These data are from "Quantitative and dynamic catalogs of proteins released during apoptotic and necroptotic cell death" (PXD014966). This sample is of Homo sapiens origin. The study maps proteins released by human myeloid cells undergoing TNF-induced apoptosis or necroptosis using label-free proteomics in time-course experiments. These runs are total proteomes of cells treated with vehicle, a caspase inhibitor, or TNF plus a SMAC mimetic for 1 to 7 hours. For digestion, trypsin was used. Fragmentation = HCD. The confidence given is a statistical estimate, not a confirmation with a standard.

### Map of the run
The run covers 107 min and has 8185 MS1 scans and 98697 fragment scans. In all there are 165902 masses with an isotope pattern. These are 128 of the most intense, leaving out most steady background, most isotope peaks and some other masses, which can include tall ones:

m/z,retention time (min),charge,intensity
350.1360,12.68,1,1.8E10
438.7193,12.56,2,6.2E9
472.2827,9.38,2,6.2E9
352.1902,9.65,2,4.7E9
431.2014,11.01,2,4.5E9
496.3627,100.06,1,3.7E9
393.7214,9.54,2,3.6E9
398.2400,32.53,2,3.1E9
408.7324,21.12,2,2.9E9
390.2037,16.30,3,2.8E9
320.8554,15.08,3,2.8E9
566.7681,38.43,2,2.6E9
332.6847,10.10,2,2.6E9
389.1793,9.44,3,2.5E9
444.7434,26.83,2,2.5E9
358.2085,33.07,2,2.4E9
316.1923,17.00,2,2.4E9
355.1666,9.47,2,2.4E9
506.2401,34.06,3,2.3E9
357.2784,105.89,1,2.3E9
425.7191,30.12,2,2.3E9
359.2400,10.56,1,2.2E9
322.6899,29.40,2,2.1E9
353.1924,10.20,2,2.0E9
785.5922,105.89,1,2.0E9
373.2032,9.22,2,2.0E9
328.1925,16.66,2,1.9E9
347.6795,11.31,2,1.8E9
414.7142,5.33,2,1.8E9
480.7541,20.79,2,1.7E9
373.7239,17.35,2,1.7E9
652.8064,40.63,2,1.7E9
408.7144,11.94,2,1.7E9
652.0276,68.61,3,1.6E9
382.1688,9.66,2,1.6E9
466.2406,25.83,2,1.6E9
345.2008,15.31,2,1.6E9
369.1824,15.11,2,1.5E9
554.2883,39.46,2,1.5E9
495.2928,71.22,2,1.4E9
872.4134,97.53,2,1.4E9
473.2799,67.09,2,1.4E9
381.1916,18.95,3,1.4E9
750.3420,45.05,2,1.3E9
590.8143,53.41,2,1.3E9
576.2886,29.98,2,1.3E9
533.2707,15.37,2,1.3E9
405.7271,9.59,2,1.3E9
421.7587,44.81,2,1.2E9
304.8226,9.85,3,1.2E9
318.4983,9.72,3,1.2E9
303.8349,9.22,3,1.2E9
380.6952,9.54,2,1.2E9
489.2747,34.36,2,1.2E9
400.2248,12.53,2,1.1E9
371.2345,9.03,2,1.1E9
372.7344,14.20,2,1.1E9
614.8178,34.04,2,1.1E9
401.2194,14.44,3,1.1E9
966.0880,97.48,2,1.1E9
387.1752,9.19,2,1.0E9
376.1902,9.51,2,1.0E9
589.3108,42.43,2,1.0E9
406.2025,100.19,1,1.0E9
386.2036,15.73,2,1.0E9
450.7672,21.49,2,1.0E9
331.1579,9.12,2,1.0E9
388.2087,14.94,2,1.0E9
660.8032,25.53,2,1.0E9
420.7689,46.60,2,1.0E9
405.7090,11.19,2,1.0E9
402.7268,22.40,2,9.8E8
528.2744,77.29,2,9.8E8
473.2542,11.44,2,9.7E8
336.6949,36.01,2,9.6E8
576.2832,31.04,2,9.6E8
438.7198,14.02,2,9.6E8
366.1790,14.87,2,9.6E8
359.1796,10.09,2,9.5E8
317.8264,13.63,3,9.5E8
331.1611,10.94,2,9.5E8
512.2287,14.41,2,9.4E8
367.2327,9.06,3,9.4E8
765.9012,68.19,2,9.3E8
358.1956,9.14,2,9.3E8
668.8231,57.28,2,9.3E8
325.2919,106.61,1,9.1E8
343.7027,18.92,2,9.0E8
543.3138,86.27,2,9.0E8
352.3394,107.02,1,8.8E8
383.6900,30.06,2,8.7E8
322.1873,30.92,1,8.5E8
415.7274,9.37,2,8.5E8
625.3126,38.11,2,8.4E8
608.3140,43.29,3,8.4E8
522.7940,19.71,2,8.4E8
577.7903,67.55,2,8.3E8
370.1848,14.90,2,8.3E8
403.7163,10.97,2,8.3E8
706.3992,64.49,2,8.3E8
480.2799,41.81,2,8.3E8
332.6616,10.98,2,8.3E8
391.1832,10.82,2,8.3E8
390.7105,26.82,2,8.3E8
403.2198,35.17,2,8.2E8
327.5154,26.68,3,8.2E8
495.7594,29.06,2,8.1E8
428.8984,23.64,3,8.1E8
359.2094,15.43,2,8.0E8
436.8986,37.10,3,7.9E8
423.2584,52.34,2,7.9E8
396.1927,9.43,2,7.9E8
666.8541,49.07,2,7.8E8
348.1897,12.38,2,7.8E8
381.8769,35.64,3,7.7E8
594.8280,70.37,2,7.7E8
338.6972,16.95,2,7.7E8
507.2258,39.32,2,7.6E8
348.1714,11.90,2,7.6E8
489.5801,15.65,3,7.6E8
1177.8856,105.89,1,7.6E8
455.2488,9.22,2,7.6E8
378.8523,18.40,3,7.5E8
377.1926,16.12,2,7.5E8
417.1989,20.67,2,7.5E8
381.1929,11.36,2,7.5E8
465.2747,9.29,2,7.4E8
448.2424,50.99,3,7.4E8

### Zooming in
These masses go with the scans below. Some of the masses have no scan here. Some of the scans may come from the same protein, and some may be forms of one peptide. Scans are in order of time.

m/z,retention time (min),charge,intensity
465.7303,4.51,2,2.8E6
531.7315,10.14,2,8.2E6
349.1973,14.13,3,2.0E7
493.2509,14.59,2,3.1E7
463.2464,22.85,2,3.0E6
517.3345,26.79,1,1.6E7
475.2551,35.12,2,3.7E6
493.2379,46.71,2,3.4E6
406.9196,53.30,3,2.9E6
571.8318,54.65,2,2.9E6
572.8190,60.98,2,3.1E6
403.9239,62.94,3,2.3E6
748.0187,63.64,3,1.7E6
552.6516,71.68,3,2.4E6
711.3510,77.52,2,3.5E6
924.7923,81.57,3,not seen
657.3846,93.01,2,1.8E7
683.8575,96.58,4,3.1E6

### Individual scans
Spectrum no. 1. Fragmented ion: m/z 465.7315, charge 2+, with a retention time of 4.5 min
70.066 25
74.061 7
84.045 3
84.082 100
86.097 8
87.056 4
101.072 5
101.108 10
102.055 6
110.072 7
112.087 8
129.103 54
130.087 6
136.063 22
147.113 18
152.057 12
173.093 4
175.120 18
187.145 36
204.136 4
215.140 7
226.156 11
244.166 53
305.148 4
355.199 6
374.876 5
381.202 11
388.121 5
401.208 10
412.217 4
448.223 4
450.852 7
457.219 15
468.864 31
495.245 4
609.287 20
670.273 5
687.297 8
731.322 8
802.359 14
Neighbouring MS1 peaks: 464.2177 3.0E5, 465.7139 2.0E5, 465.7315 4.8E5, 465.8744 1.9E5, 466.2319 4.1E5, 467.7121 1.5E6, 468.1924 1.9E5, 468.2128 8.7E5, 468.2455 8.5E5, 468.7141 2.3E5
Top candidate: KADNEEPK [near certain]
Protein: Nuclear pore complex protein Nup153 (NUP153, P49790)
Marked peaks:
70.066 25 immonium P
74.061 7 unassigned
84.045 3 immonium E-H2O
84.082 100 immonium K-NH3
86.097 8 unassigned
87.056 4 immonium N
101.072 5 unassigned
101.108 10 a1
102.055 6 immonium E
110.072 7 unassigned
112.087 8 unassigned
129.103 54 y1-H2O
130.087 6 y1-NH3
136.063 22 unassigned
147.113 18 y1
152.057 12 unassigned
173.093 4 unassigned
175.120 18 unassigned
187.145 36 unassigned
204.136 4 unassigned
215.140 7 unassigned
226.156 11 y2-H2O
244.166 53 y2
305.148 4 unassigned
355.199 6 y3-H2O
374.876 5 unassigned
381.202 11 unassigned
388.121 5 unassigned
401.208 10 unassigned
412.217 4 unassigned
448.223 4 unassigned
450.852 7 unassigned
457.219 15 precursor-NH3++
468.864 31 unassigned
495.245 4 unassigned
609.287 20 unassigned
670.273 5 b6-NH3
687.297 8 b6
731.322 8 y6
802.359 14 y7

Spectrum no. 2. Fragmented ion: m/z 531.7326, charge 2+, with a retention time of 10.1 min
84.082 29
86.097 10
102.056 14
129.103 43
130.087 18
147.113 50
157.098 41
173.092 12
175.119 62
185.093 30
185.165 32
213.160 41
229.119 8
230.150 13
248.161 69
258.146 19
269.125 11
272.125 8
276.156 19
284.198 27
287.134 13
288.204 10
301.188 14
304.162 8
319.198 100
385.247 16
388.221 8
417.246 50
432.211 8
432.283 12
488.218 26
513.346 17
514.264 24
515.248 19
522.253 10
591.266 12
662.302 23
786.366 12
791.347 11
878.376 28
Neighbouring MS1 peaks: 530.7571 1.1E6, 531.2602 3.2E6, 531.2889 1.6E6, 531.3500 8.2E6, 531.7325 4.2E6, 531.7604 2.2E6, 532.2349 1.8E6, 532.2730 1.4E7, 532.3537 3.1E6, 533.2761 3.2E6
Top candidate: SPSEAADEEK [near certain]
Protein: a variant or close relative of Ran-binding protein 3 (RANBP3, Q9H6Z4)
Marked peaks:
84.082 29 immonium K-NH3
86.097 10 unassigned
102.056 14 immonium E
129.103 43 y1-H2O
130.087 18 y1-NH3
147.113 50 y1
157.098 41 a2
173.092 12 unassigned
175.119 62 unassigned
185.093 30 b2
185.165 32 unassigned
213.160 41 unassigned
229.119 8 unassigned
230.150 13 unassigned
248.161 69 unassigned
258.146 19 y2-H2O
269.125 11 unassigned
272.125 8 b3
276.156 19 y2
284.198 27 unassigned
287.134 13 unassigned
288.204 10 unassigned
301.188 14 unassigned
304.162 8 unassigned
319.198 100 unassigned
385.247 16 unassigned
388.221 8 unassigned
417.246 50 unassigned
432.211 8 unassigned
432.283 12 unassigned
488.218 26 y9++
513.346 17 unassigned
514.264 24 unassigned
515.248 19 unassigned
522.253 10 unassigned
591.266 12 y5
662.302 23 y6
786.366 12 unassigned
791.347 11 y7
878.376 28 y8

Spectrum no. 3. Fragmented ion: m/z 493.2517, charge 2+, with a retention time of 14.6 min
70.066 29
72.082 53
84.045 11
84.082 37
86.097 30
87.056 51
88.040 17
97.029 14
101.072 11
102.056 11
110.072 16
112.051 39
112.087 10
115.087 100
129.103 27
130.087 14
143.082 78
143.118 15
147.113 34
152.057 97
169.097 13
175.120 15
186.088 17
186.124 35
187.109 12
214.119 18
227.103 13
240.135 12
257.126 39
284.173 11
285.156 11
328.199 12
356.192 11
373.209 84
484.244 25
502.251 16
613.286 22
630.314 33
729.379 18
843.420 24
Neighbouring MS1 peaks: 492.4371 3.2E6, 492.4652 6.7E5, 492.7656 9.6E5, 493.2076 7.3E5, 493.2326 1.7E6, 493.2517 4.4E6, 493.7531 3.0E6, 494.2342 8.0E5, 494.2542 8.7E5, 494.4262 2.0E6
Top candidate: AANVQEPEK [near certain]
Protein: Ribosomal RNA processing protein 1 homolog A (RRP1, P56182)
Marked peaks:
70.066 29 immonium P
72.082 53 immonium V
84.045 11 immonium E-H2O
84.082 37 immonium K-NH3
86.097 30 unassigned
87.056 51 immonium N
88.040 17 unassigned
97.029 14 unassigned
101.072 11 immonium Q
102.056 11 immonium E
110.072 16 unassigned
112.051 39 unassigned
112.087 10 unassigned
115.087 100 a2
129.103 27 y1-H2O
130.087 14 y1-NH3
143.082 78 b2
143.118 15 unassigned
147.113 34 y1
152.057 97 unassigned
169.097 13 unassigned
175.120 15 unassigned
186.088 17 int. AN
186.124 35 int. NV-CO
187.109 12 unassigned
214.119 18 int. NV
227.103 13 int. EP
240.135 12 unassigned
257.126 39 b3
284.173 11 unassigned
285.156 11 int. ANV
328.199 12 a4
356.192 11 b4
373.209 84 y3
484.244 25 y4-H2O
502.251 16 y4
613.286 22 unassigned
630.314 33 y5
729.379 18 y6
843.420 24 y7

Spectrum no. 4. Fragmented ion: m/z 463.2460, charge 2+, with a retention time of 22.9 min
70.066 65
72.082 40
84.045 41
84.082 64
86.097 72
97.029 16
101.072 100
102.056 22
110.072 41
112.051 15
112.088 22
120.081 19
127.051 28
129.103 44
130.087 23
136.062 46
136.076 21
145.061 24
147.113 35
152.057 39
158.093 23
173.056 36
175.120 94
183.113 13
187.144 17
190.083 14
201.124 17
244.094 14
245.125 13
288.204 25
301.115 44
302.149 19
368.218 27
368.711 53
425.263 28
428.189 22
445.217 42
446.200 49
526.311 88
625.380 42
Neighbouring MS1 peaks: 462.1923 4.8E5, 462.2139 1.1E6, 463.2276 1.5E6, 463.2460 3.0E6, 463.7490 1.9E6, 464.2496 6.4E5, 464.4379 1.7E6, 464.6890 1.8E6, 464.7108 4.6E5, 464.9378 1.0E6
Top candidate: GDQVTHIR [near certain]
Protein: Tyrosine-protein phosphatase non-receptor type 6 (PTPN6, P29350)
Marked peaks:
70.066 65 unassigned
72.082 40 immonium V
84.045 41 immonium Q-NH3
84.082 64 unassigned
86.097 72 immonium L/I
97.029 16 unassigned
101.072 100 immonium Q
102.056 22 unassigned
110.072 41 immonium H
112.051 15 unassigned
112.088 22 immonium R-NH3
120.081 19 unassigned
127.051 28 unassigned
129.103 44 unassigned
130.087 23 unassigned
136.062 46 unassigned
136.076 21 unassigned
145.061 24 a2
147.113 35 unassigned
152.057 39 unassigned
158.093 23 y1-NH3
173.056 36 b2
175.120 94 y1
183.113 13 int. VT-H2O
187.144 17 unassigned
190.083 14 unassigned
201.124 17 int. VT
244.094 14 int. DQ
245.125 13 unassigned
288.204 25 y2
301.115 44 b3
302.149 19 unassigned
368.218 27 y6-H2O++
368.711 53 y6-NH3++
425.263 28 y3
428.189 22 unassigned
445.217 42 unassigned
446.200 49 unassigned
526.311 88 y4
625.380 42 y5

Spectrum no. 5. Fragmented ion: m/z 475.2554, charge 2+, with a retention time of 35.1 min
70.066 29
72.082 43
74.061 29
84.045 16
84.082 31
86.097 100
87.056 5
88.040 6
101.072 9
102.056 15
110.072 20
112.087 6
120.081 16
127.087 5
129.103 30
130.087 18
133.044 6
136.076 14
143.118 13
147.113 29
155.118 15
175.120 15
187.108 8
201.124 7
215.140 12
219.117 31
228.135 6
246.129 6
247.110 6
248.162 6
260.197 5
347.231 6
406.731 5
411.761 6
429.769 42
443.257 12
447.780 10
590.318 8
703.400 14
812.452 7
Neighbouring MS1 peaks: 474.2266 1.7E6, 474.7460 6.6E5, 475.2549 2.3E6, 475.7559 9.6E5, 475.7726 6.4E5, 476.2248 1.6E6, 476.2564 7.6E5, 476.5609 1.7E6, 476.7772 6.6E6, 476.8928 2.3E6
Top candidate: M(+15.99)VLNESLK [near certain]
Protein: Ribosomal RNA processing protein 1 homolog A (RRP1, P56182)
Marked peaks:
70.066 29 unassigned
72.082 43 immonium V
74.061 29 unassigned
84.045 16 immonium E-H2O
84.082 31 immonium K-NH3
86.097 100 immonium L/I
87.056 5 immonium N
88.040 6 unassigned
101.072 9 unassigned
102.056 15 immonium E
110.072 20 unassigned
112.087 6 unassigned
120.081 16 unassigned
127.087 5 unassigned
129.103 30 y1-H2O
130.087 18 y1-NH3
133.044 6 unassigned
136.076 14 unassigned
143.118 13 unassigned
147.113 29 y1
155.118 15 unassigned
175.120 15 unassigned
187.108 8 unassigned
201.124 7 unassigned
215.140 12 unassigned
219.117 31 a2
228.135 6 unassigned
246.129 6 unassigned
247.110 6 b2
248.162 6 unassigned
260.197 5 y2
347.231 6 y3
406.731 5 unassigned
411.761 6 unassigned
429.769 42 unassigned
443.257 12 precursor-CH4SO++
447.780 10 unassigned
590.318 8 y5
703.400 14 y6
812.452 7 unassigned

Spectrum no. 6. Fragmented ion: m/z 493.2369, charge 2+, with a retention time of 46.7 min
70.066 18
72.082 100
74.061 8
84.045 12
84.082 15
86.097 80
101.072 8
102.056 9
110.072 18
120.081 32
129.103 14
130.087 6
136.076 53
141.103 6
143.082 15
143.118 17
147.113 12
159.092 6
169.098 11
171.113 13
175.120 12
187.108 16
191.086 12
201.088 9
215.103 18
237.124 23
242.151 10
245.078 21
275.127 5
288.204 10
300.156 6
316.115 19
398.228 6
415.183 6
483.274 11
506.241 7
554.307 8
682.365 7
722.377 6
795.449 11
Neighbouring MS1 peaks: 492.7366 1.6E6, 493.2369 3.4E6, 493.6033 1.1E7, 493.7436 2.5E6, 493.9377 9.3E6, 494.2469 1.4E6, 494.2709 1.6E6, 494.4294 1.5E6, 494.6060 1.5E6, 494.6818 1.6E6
Top candidate: SMFIAC(+57.02)AGK as its M+1 isotope [toss-up]
Protein: DNA polymerase alpha catalytic subunit (POLA1, P09884), if the peptide is right
Marked peaks:
70.066 18 unassigned
72.082 100 unassigned
74.061 8 unassigned
84.045 12 unassigned
84.082 15 immonium K-NH3
86.097 80 immonium L/I
101.072 8 unassigned
102.056 9 unassigned
110.072 18 unassigned
120.081 32 immonium F
129.103 14 y1-H2O
130.087 6 y1-NH3
136.076 53 unassigned
141.103 6 unassigned
143.082 15 unassigned
143.118 17 unassigned
147.113 12 y1
159.092 6 unassigned
169.098 11 unassigned
171.113 13 unassigned
175.120 12 unassigned
187.108 16 y2-NH3
191.086 12 a2
201.088 9 unassigned
215.103 18 unassigned
237.124 23 unassigned
242.151 10 unassigned
245.078 21 unassigned
275.127 5 unassigned
288.204 10 unassigned
300.156 6 unassigned
316.115 19 unassigned
398.228 6 unassigned
415.183 6 unassigned
483.274 11 unassigned
506.241 7 y5
554.307 8 unassigned
682.365 7 unassigned
722.377 6 unassigned
795.449 11 unassigned

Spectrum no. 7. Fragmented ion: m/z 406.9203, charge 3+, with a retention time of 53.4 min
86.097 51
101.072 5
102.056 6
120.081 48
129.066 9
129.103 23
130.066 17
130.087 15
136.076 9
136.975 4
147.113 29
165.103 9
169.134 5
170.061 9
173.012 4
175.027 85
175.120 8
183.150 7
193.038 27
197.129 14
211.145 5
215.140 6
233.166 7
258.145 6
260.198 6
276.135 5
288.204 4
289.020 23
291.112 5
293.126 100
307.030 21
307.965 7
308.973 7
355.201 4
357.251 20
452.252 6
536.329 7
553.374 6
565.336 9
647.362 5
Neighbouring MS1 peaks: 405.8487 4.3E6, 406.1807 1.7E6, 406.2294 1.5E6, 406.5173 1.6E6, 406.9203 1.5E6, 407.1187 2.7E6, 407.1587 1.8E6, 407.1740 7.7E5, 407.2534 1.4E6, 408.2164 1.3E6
Top candidate: KEPPLTPVPLK [near certain]
Protein: DNA polymerase alpha catalytic subunit (POLA1, P09884)
Marked peaks:
86.097 51 immonium L/I
101.072 5 unassigned
102.056 6 immonium E
120.081 48 unassigned
129.066 9 unassigned
129.103 23 y1-H2O
130.066 17 unassigned
130.087 15 y1-NH3
136.076 9 unassigned
136.975 4 unassigned
147.113 29 y1
165.103 9 unassigned
169.134 5 unassigned
170.061 9 unassigned
173.012 4 unassigned
175.027 85 unassigned
175.120 8 unassigned
183.150 7 unassigned
193.038 27 unassigned
197.129 14 unassigned
211.145 5 unassigned
215.140 6 unassigned
233.166 7 unassigned
258.145 6 b2
260.198 6 y2
276.135 5 unassigned
288.204 4 unassigned
289.020 23 unassigned
291.112 5 unassigned
293.126 100 unassigned
307.030 21 unassigned
307.965 7 unassigned
308.973 7 unassigned
355.201 4 b3
357.251 20 y3
452.252 6 b4
536.329 7 unassigned
553.374 6 y5
565.336 9 b5
647.362 5 unassigned

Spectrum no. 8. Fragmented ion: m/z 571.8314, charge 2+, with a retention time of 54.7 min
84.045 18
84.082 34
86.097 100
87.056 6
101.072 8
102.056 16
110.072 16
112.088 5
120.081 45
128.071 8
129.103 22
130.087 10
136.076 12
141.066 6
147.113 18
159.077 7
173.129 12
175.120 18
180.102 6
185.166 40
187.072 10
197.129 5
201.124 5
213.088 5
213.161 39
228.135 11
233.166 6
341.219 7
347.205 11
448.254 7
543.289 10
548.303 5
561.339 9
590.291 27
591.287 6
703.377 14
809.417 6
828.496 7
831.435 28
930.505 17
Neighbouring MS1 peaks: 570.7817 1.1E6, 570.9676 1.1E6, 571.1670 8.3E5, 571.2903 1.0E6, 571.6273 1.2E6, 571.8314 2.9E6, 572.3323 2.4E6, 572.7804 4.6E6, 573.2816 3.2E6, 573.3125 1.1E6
Top candidate: VLVGALGADATR [near certain]
Protein: Ankyrin repeat domain-containing protein SOWAHD (SOWAHD, A6NJG2)
Marked peaks:
84.045 18 unassigned
84.082 34 unassigned
86.097 100 immonium L/I
87.056 6 unassigned
101.072 8 unassigned
102.056 16 unassigned
110.072 16 unassigned
112.088 5 immonium R-NH3
120.081 45 unassigned
128.071 8 unassigned
129.103 22 unassigned
130.087 10 unassigned
136.076 12 unassigned
141.066 6 unassigned
147.113 18 unassigned
159.077 7 int. AD-CO
173.129 12 unassigned
175.120 18 y1
180.102 6 unassigned
185.166 40 a2
187.072 10 int. AD
197.129 5 unassigned
201.124 5 unassigned
213.088 5 unassigned
213.161 39 b2
228.135 11 int. VGA
233.166 6 unassigned
341.219 7 int. LVGA
347.205 11 y3
448.254 7 unassigned
543.289 10 unassigned
548.303 5 unassigned
561.339 9 unassigned
590.291 27 y6
591.287 6 unassigned
703.377 14 y7
809.417 6 unassigned
828.496 7 unassigned
831.435 28 y9
930.505 17 y10

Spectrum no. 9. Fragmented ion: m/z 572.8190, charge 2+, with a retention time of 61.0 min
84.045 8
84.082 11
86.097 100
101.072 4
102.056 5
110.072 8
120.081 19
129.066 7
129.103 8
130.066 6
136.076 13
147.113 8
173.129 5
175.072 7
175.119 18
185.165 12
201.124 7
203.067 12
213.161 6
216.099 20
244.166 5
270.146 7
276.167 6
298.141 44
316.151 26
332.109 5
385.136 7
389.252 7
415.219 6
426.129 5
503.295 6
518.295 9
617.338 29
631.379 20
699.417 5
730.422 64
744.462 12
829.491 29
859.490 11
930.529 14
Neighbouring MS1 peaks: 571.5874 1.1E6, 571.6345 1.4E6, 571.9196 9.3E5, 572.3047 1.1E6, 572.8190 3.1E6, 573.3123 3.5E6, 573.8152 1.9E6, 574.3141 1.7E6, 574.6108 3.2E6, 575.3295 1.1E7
Top candidate: DSLVLNNITR [near certain]
Protein: Ribosomal RNA processing protein 1 homolog A (RRP1, P56182)
Marked peaks:
84.045 8 unassigned
84.082 11 unassigned
86.097 100 immonium L/I
101.072 4 unassigned
102.056 5 unassigned
110.072 8 unassigned
120.081 19 unassigned
129.066 7 unassigned
129.103 8 unassigned
130.066 6 unassigned
136.076 13 unassigned
147.113 8 unassigned
173.129 5 int. SL-CO
175.072 7 a2
175.119 18 y1
185.165 12 int. LV-CO
201.124 7 int. SL
203.067 12 b2
213.161 6 int. LV
216.099 20 unassigned
244.166 5 unassigned
270.146 7 unassigned
276.167 6 y2
298.141 44 b3-H2O
316.151 26 b3
332.109 5 unassigned
385.136 7 unassigned
389.252 7 y3
415.219 6 b4
426.129 5 unassigned
503.295 6 y4
518.295 9 unassigned
617.338 29 y5
631.379 20 unassigned
699.417 5 unassigned
730.422 64 y6
744.462 12 unassigned
829.491 29 y7
859.490 11 unassigned
930.529 14 unassigned

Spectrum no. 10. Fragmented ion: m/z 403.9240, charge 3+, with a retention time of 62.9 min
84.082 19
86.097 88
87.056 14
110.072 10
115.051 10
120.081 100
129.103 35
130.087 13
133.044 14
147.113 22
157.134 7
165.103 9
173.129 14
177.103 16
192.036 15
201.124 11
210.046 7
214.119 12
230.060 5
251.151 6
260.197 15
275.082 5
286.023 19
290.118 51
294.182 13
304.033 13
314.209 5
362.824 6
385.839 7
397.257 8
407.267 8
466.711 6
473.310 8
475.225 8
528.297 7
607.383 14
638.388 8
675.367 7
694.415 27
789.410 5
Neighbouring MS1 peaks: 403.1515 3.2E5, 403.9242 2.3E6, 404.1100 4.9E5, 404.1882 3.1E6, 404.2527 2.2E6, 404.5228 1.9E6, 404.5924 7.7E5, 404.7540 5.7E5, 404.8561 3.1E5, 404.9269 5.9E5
Top candidate: ALKPDLVNVIK [very likely]
Protein: DNA polymerase alpha catalytic subunit (POLA1, P09884)
Marked peaks:
84.082 19 immonium K-NH3
86.097 88 immonium L/I
87.056 14 immonium N
110.072 10 unassigned
115.051 10 unassigned
120.081 100 unassigned
129.103 35 y1-H2O
130.087 13 y1-NH3
133.044 14 unassigned
147.113 22 y1
157.134 7 a2
165.103 9 unassigned
173.129 14 unassigned
177.103 16 unassigned
192.036 15 unassigned
201.124 11 unassigned
210.046 7 unassigned
214.119 12 unassigned
230.060 5 unassigned
251.151 6 unassigned
260.197 15 y2
275.082 5 unassigned
286.023 19 unassigned
290.118 51 unassigned
294.182 13 unassigned
304.033 13 unassigned
314.209 5 unassigned
362.824 6 unassigned
385.839 7 unassigned
397.257 8 unassigned
407.267 8 unassigned
466.711 6 unassigned
473.310 8 y4
475.225 8 unassigned
528.297 7 unassigned
607.383 14 unassigned
638.388 8 b6
675.367 7 unassigned
694.415 27 unassigned
789.410 5 unassigned

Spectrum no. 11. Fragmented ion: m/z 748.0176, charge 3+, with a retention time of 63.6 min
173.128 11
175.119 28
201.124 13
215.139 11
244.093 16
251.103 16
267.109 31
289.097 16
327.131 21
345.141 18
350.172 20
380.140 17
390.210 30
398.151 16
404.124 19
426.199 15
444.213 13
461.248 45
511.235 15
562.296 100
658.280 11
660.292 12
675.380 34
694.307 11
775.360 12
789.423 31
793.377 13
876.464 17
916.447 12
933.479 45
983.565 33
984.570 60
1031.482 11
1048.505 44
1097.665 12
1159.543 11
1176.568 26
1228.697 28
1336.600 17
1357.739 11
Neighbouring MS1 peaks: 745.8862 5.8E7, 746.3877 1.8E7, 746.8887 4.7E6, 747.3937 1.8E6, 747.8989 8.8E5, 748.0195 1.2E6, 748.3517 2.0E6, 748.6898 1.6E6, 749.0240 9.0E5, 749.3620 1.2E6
Top candidate: AGDTVSYVIC(+57.02)QDGSNLTASQR [near certain]
Protein: DNA polymerase alpha catalytic subunit (POLA1, P09884)
Marked peaks:
173.128 11 int. TV-CO
175.119 28 y1
201.124 13 int. TV
215.139 11 int. LT
244.093 16 b3
251.103 16 int. SY
267.109 31 unassigned
289.097 16 int. C(+57.02)Q
327.131 21 b4-H2O
345.141 18 b4
350.172 20 int. VSY
380.140 17 unassigned
390.210 30 y3
398.151 16 unassigned
404.124 19 int. C(+57.02)QD
426.199 15 b5-H2O
444.213 13 b5
461.248 45 y4
511.235 15 unassigned
562.296 100 y5
658.280 11 unassigned
660.292 12 y12-NH3++
675.380 34 y6
694.307 11 b7
775.360 12 b8-H2O
789.423 31 y7
793.377 13 b8
876.464 17 y8
916.447 12 y9-NH3
933.479 45 y9
983.565 33 unassigned
984.570 60 unassigned
1031.482 11 y10-NH3
1048.505 44 y10
1097.665 12 unassigned
1159.543 11 y11-NH3
1176.568 26 y11
1228.697 28 unassigned
1336.600 17 y12
1357.739 11 unassigned

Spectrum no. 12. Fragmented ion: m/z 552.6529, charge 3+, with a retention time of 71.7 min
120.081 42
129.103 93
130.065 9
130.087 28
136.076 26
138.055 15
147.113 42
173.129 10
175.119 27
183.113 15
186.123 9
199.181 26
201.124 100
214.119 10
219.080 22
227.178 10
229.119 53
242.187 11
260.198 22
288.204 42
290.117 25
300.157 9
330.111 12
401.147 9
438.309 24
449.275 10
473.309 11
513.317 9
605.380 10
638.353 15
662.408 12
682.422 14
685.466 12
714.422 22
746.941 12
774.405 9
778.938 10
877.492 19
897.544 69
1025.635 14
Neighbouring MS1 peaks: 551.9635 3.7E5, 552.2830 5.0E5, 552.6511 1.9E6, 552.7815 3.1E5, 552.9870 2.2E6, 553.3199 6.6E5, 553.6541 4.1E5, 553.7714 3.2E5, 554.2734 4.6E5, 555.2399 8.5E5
Relative to scan 10, this peptide measures about 446.19 Da heavier. Recurring here: scan 10's y1, y2 and y4.
Top candidate: VEAM(+15.99)ALKPDLVNVIK [near certain]
Protein: DNA polymerase alpha catalytic subunit (POLA1, P09884)
Marked peaks:
120.081 42 unassigned
129.103 93 y1-H2O
130.065 9 unassigned
130.087 28 y1-NH3
136.076 26 unassigned
138.055 15 unassigned
147.113 42 y1
173.129 10 unassigned
175.119 27 unassigned
183.113 15 unassigned
186.123 9 int. VN-CO
199.181 26 unassigned
201.124 100 a2
214.119 10 int. VN
219.080 22 int. AM(+15.99)
227.178 10 unassigned
229.119 53 b2
242.187 11 y2-H2O
260.198 22 y2
288.204 42 unassigned
290.117 25 int. AM(+15.99)A
300.157 9 b3
330.111 12 unassigned
401.147 9 unassigned
438.309 24 unassigned
449.275 10 y8++
473.309 11 y4
513.317 9 y9++
605.380 10 y11++
638.353 15 int. PDLVNV
662.408 12 unassigned
682.422 14 y13-CH4SO++
685.466 12 y6
714.422 22 y13++
746.941 12 y14-CH4SO++
774.405 9 unassigned
778.938 10 y14++
877.492 19 unassigned
897.544 69 y8
1025.635 14 y9

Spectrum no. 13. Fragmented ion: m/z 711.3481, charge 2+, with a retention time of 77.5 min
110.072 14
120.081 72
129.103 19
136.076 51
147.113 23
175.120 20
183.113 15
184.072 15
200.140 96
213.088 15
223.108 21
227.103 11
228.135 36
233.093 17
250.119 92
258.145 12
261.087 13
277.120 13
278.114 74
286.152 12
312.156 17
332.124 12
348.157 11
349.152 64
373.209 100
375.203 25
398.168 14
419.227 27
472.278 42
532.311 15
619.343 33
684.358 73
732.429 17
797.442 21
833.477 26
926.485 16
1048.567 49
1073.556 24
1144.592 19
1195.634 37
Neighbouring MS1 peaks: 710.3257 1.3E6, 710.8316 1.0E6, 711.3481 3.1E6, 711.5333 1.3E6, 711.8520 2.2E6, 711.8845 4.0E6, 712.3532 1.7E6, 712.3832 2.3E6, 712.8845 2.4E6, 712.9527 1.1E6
Top candidate: NYAFEIPDVPEK [near certain]
Protein: DNA polymerase alpha catalytic subunit (POLA1, P09884)
Marked peaks:
110.072 14 unassigned
120.081 72 immonium F
129.103 19 y1-H2O
136.076 51 immonium Y
147.113 23 y1
175.120 20 unassigned
183.113 15 unassigned
184.072 15 unassigned
200.140 96 unassigned
213.088 15 int. PD
223.108 21 unassigned
227.103 11 int. PE
228.135 36 unassigned
233.093 17 unassigned
250.119 92 a2
258.145 12 y2-H2O
261.087 13 b2-NH3
277.120 13 int. FE
278.114 74 b2
286.152 12 unassigned
312.156 17 int. PDV
332.124 12 b3-NH3
348.157 11 int. AFE
349.152 64 b3
373.209 100 y3
375.203 25 unassigned
398.168 14 unassigned
419.227 27 unassigned
472.278 42 y4
532.311 15 unassigned
619.343 33 unassigned
684.358 73 y6
732.429 17 unassigned
797.442 21 y7
833.477 26 unassigned
926.485 16 y8
1048.567 49 unassigned
1073.556 24 y9
1144.592 19 y10
1195.634 37 unassigned
Likely also present: NLFSQTLSLGSQK (2+), giving b2 (228.135) | b3 (375.203) | y4 (419.227) | y5 (532.311) | y6 (619.343) | y7 (732.429) | y8 (833.477) | y10 (1048.567) | y11 (1195.634)

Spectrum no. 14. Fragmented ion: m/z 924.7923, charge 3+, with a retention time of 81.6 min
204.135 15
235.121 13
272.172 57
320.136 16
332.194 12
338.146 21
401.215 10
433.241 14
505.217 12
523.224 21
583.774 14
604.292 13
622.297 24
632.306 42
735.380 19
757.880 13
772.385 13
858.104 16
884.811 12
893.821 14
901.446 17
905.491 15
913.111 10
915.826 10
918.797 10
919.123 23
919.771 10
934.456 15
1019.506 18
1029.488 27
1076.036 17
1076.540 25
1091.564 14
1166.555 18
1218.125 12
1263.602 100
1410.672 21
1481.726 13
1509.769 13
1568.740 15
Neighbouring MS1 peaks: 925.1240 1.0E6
Top candidate: EAHGQVLGLGELSAFPHQELEEEPR [near certain]
Protein: Ras-related protein Rab-44 (RAB44, Q7Z6P3)
Marked peaks:
204.135 15 unassigned
235.121 13 int. PH
272.172 57 y2
320.136 16 b3-H2O
332.194 12 unassigned
338.146 21 b3
401.215 10 y3
433.241 14 unassigned
505.217 12 b5-H2O
523.224 21 b5
583.774 14 y9++
604.292 13 b6-H2O
622.297 24 b6
632.306 42 y10++
735.380 19 b7
757.880 13 unassigned
772.385 13 y6
858.104 16 y23+++
884.811 12 unassigned
893.821 14 unassigned
901.446 17 unassigned
905.491 15 b9
913.111 10 unassigned
915.826 10 unassigned
918.797 10 precursor-H2O+++
919.123 23 precursor-NH3+++
919.771 10 unassigned
934.456 15 y16++
1019.506 18 y18++
1029.488 27 y8
1076.036 17 y19++
1076.540 25 y19++ isotope
1091.564 14 b11
1166.555 18 y9
1218.125 12 y22++
1263.602 100 y10
1410.672 21 y11
1481.726 13 y12
1509.769 13 b15
1568.740 15 y13

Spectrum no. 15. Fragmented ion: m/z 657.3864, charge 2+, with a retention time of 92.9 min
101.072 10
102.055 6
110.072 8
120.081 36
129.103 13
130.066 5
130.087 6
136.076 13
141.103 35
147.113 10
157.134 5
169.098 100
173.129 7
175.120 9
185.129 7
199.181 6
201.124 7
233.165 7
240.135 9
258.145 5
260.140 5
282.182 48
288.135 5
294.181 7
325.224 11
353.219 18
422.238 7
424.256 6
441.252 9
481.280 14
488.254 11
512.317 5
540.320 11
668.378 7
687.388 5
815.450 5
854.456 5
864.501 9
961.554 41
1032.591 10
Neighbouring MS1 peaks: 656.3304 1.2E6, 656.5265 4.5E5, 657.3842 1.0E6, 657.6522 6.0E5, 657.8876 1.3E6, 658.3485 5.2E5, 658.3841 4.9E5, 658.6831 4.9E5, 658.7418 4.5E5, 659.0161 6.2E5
Top candidate: PAIAPPVFVFQK [near certain]
Protein: Ran-binding protein 3 (RANBP3, Q9H6Z4)
Marked peaks:
101.072 10 immonium Q
102.055 6 unassigned
110.072 8 unassigned
120.081 36 immonium F
129.103 13 y1-H2O
130.066 5 unassigned
130.087 6 y1-NH3
136.076 13 unassigned
141.103 35 a2
147.113 10 y1
157.134 5 int. AI-CO
169.098 100 b2
173.129 7 unassigned
175.120 9 unassigned
185.129 7 int. AI
199.181 6 unassigned
201.124 7 unassigned
233.165 7 unassigned
240.135 9 unassigned
258.145 5 y2-NH3
260.140 5 unassigned
282.182 48 b3
288.135 5 unassigned
294.181 7 int. PPV
325.224 11 a4
353.219 18 b4
422.238 7 y3
424.256 6 unassigned
441.252 9 int. PPVF
481.280 14 y8++
488.254 11 unassigned
512.317 5 unassigned
540.320 11 int. PPVFV
668.378 7 y5
687.388 5 int. PPVFVF
815.450 5 unassigned
854.456 5 unassigned
864.501 9 y7
961.554 41 y8
1032.591 10 y9

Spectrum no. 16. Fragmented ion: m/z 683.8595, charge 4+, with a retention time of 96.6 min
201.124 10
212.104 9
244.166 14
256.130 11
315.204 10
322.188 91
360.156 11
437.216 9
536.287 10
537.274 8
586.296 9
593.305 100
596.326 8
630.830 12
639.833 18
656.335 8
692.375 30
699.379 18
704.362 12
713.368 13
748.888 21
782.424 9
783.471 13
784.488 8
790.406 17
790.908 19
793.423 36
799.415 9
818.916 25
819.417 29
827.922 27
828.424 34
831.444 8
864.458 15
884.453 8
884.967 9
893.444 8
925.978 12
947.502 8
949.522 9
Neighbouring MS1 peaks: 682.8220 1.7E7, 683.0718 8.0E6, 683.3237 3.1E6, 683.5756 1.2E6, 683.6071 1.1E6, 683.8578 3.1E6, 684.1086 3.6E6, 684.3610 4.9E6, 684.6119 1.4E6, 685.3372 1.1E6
Top candidate: TSFLHLLHQNSFATGLTATVGVDFR [near certain]
Protein: Ras-related protein Rab-44 (RAB44, Q7Z6P3)
Marked peaks:
201.124 10 int. TV
212.104 9 unassigned
244.166 14 unassigned
256.130 11 unassigned
315.204 10 unassigned
322.188 91 y2
360.156 11 unassigned
437.216 9 y3
536.287 10 y4
537.274 8 unassigned
586.296 9 b5
593.305 100 y5
596.326 8 unassigned
630.830 12 b11-H2O++
639.833 18 b11++
656.335 8 unassigned
692.375 30 y6
699.379 18 b6
704.362 12 b12-H2O++
713.368 13 b12++
748.888 21 b13++
782.424 9 unassigned
783.471 13 unassigned
784.488 8 unassigned
790.406 17 b14-H2O++
790.908 19 b14-H2O++ isotope
793.423 36 y7
799.415 9 b14++
818.916 25 b15-H2O++
819.417 29 b15-NH3++
827.922 27 b15++
828.424 34 y16++
831.444 8 unassigned
864.458 15 y8
884.453 8 unassigned
884.967 9 unassigned
893.444 8 unassigned
925.978 12 b17-H2O++
947.502 8 y9-H2O
949.522 9 b8

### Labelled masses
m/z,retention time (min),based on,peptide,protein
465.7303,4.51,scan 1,KADNEEPK,NUP153
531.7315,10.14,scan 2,SPSEAADEEK,a variant or close relative of RANBP3
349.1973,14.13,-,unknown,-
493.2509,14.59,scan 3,AANVQEPEK,RRP1
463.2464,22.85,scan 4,GDQVTHIR,PTPN6
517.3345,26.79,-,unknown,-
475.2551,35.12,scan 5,M(+15.99)VLNESLK,RRP1
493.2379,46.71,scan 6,SMFIAC(+57.02)AGK as its M+1 isotope (uncertain),"POLA1, if the peptide is right"
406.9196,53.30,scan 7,KEPPLTPVPLK,POLA1
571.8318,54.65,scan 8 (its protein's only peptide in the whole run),VLVGALGADATR,SOWAHD (rests on one peptide)
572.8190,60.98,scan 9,DSLVLNNITR,RRP1
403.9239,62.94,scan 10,ALKPDLVNVIK,POLA1
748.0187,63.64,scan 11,AGDTVSYVIC(+57.02)QDGSNLTASQR,POLA1
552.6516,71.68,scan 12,VEAM(+15.99)ALKPDLVNVIK,POLA1
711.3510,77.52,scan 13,NYAFEIPDVPEK,POLA1
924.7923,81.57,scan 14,EAHGQVLGLGELSAFPHQELEEEPR,RAB44
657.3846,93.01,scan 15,PAIAPPVFVFQK,RANBP3
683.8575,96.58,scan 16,TSFLHLLHQNSFATGLTATVGVDFR,RAB44

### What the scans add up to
- Scans 2 and 15: 2 peptides of Ran-binding protein 3 (RANBP3, Q9H6Z4) or of its close relatives.
- Scans 3, 5 and 9: 3 peptides of Ribosomal RNA processing protein 1 homolog A (RRP1, P56182). These scans cover residues 124-131, 206-215 and 447-455 of its 461 residues.
- Scans 7, 10, 11, 12 and 13: 5 peptides of DNA polymerase alpha catalytic subunit (POLA1, P09884). These scans cover residues 214-224, 438-449, 516-530 and 1171-1191 of its 1462 residues. Scan 6 may belong here too.
- Scans 14 and 16: 2 peptides of Ras-related protein Rab-44 (RAB44, Q7Z6P3). These scans cover residues 651-675 and 847-871 of its 1021 residues.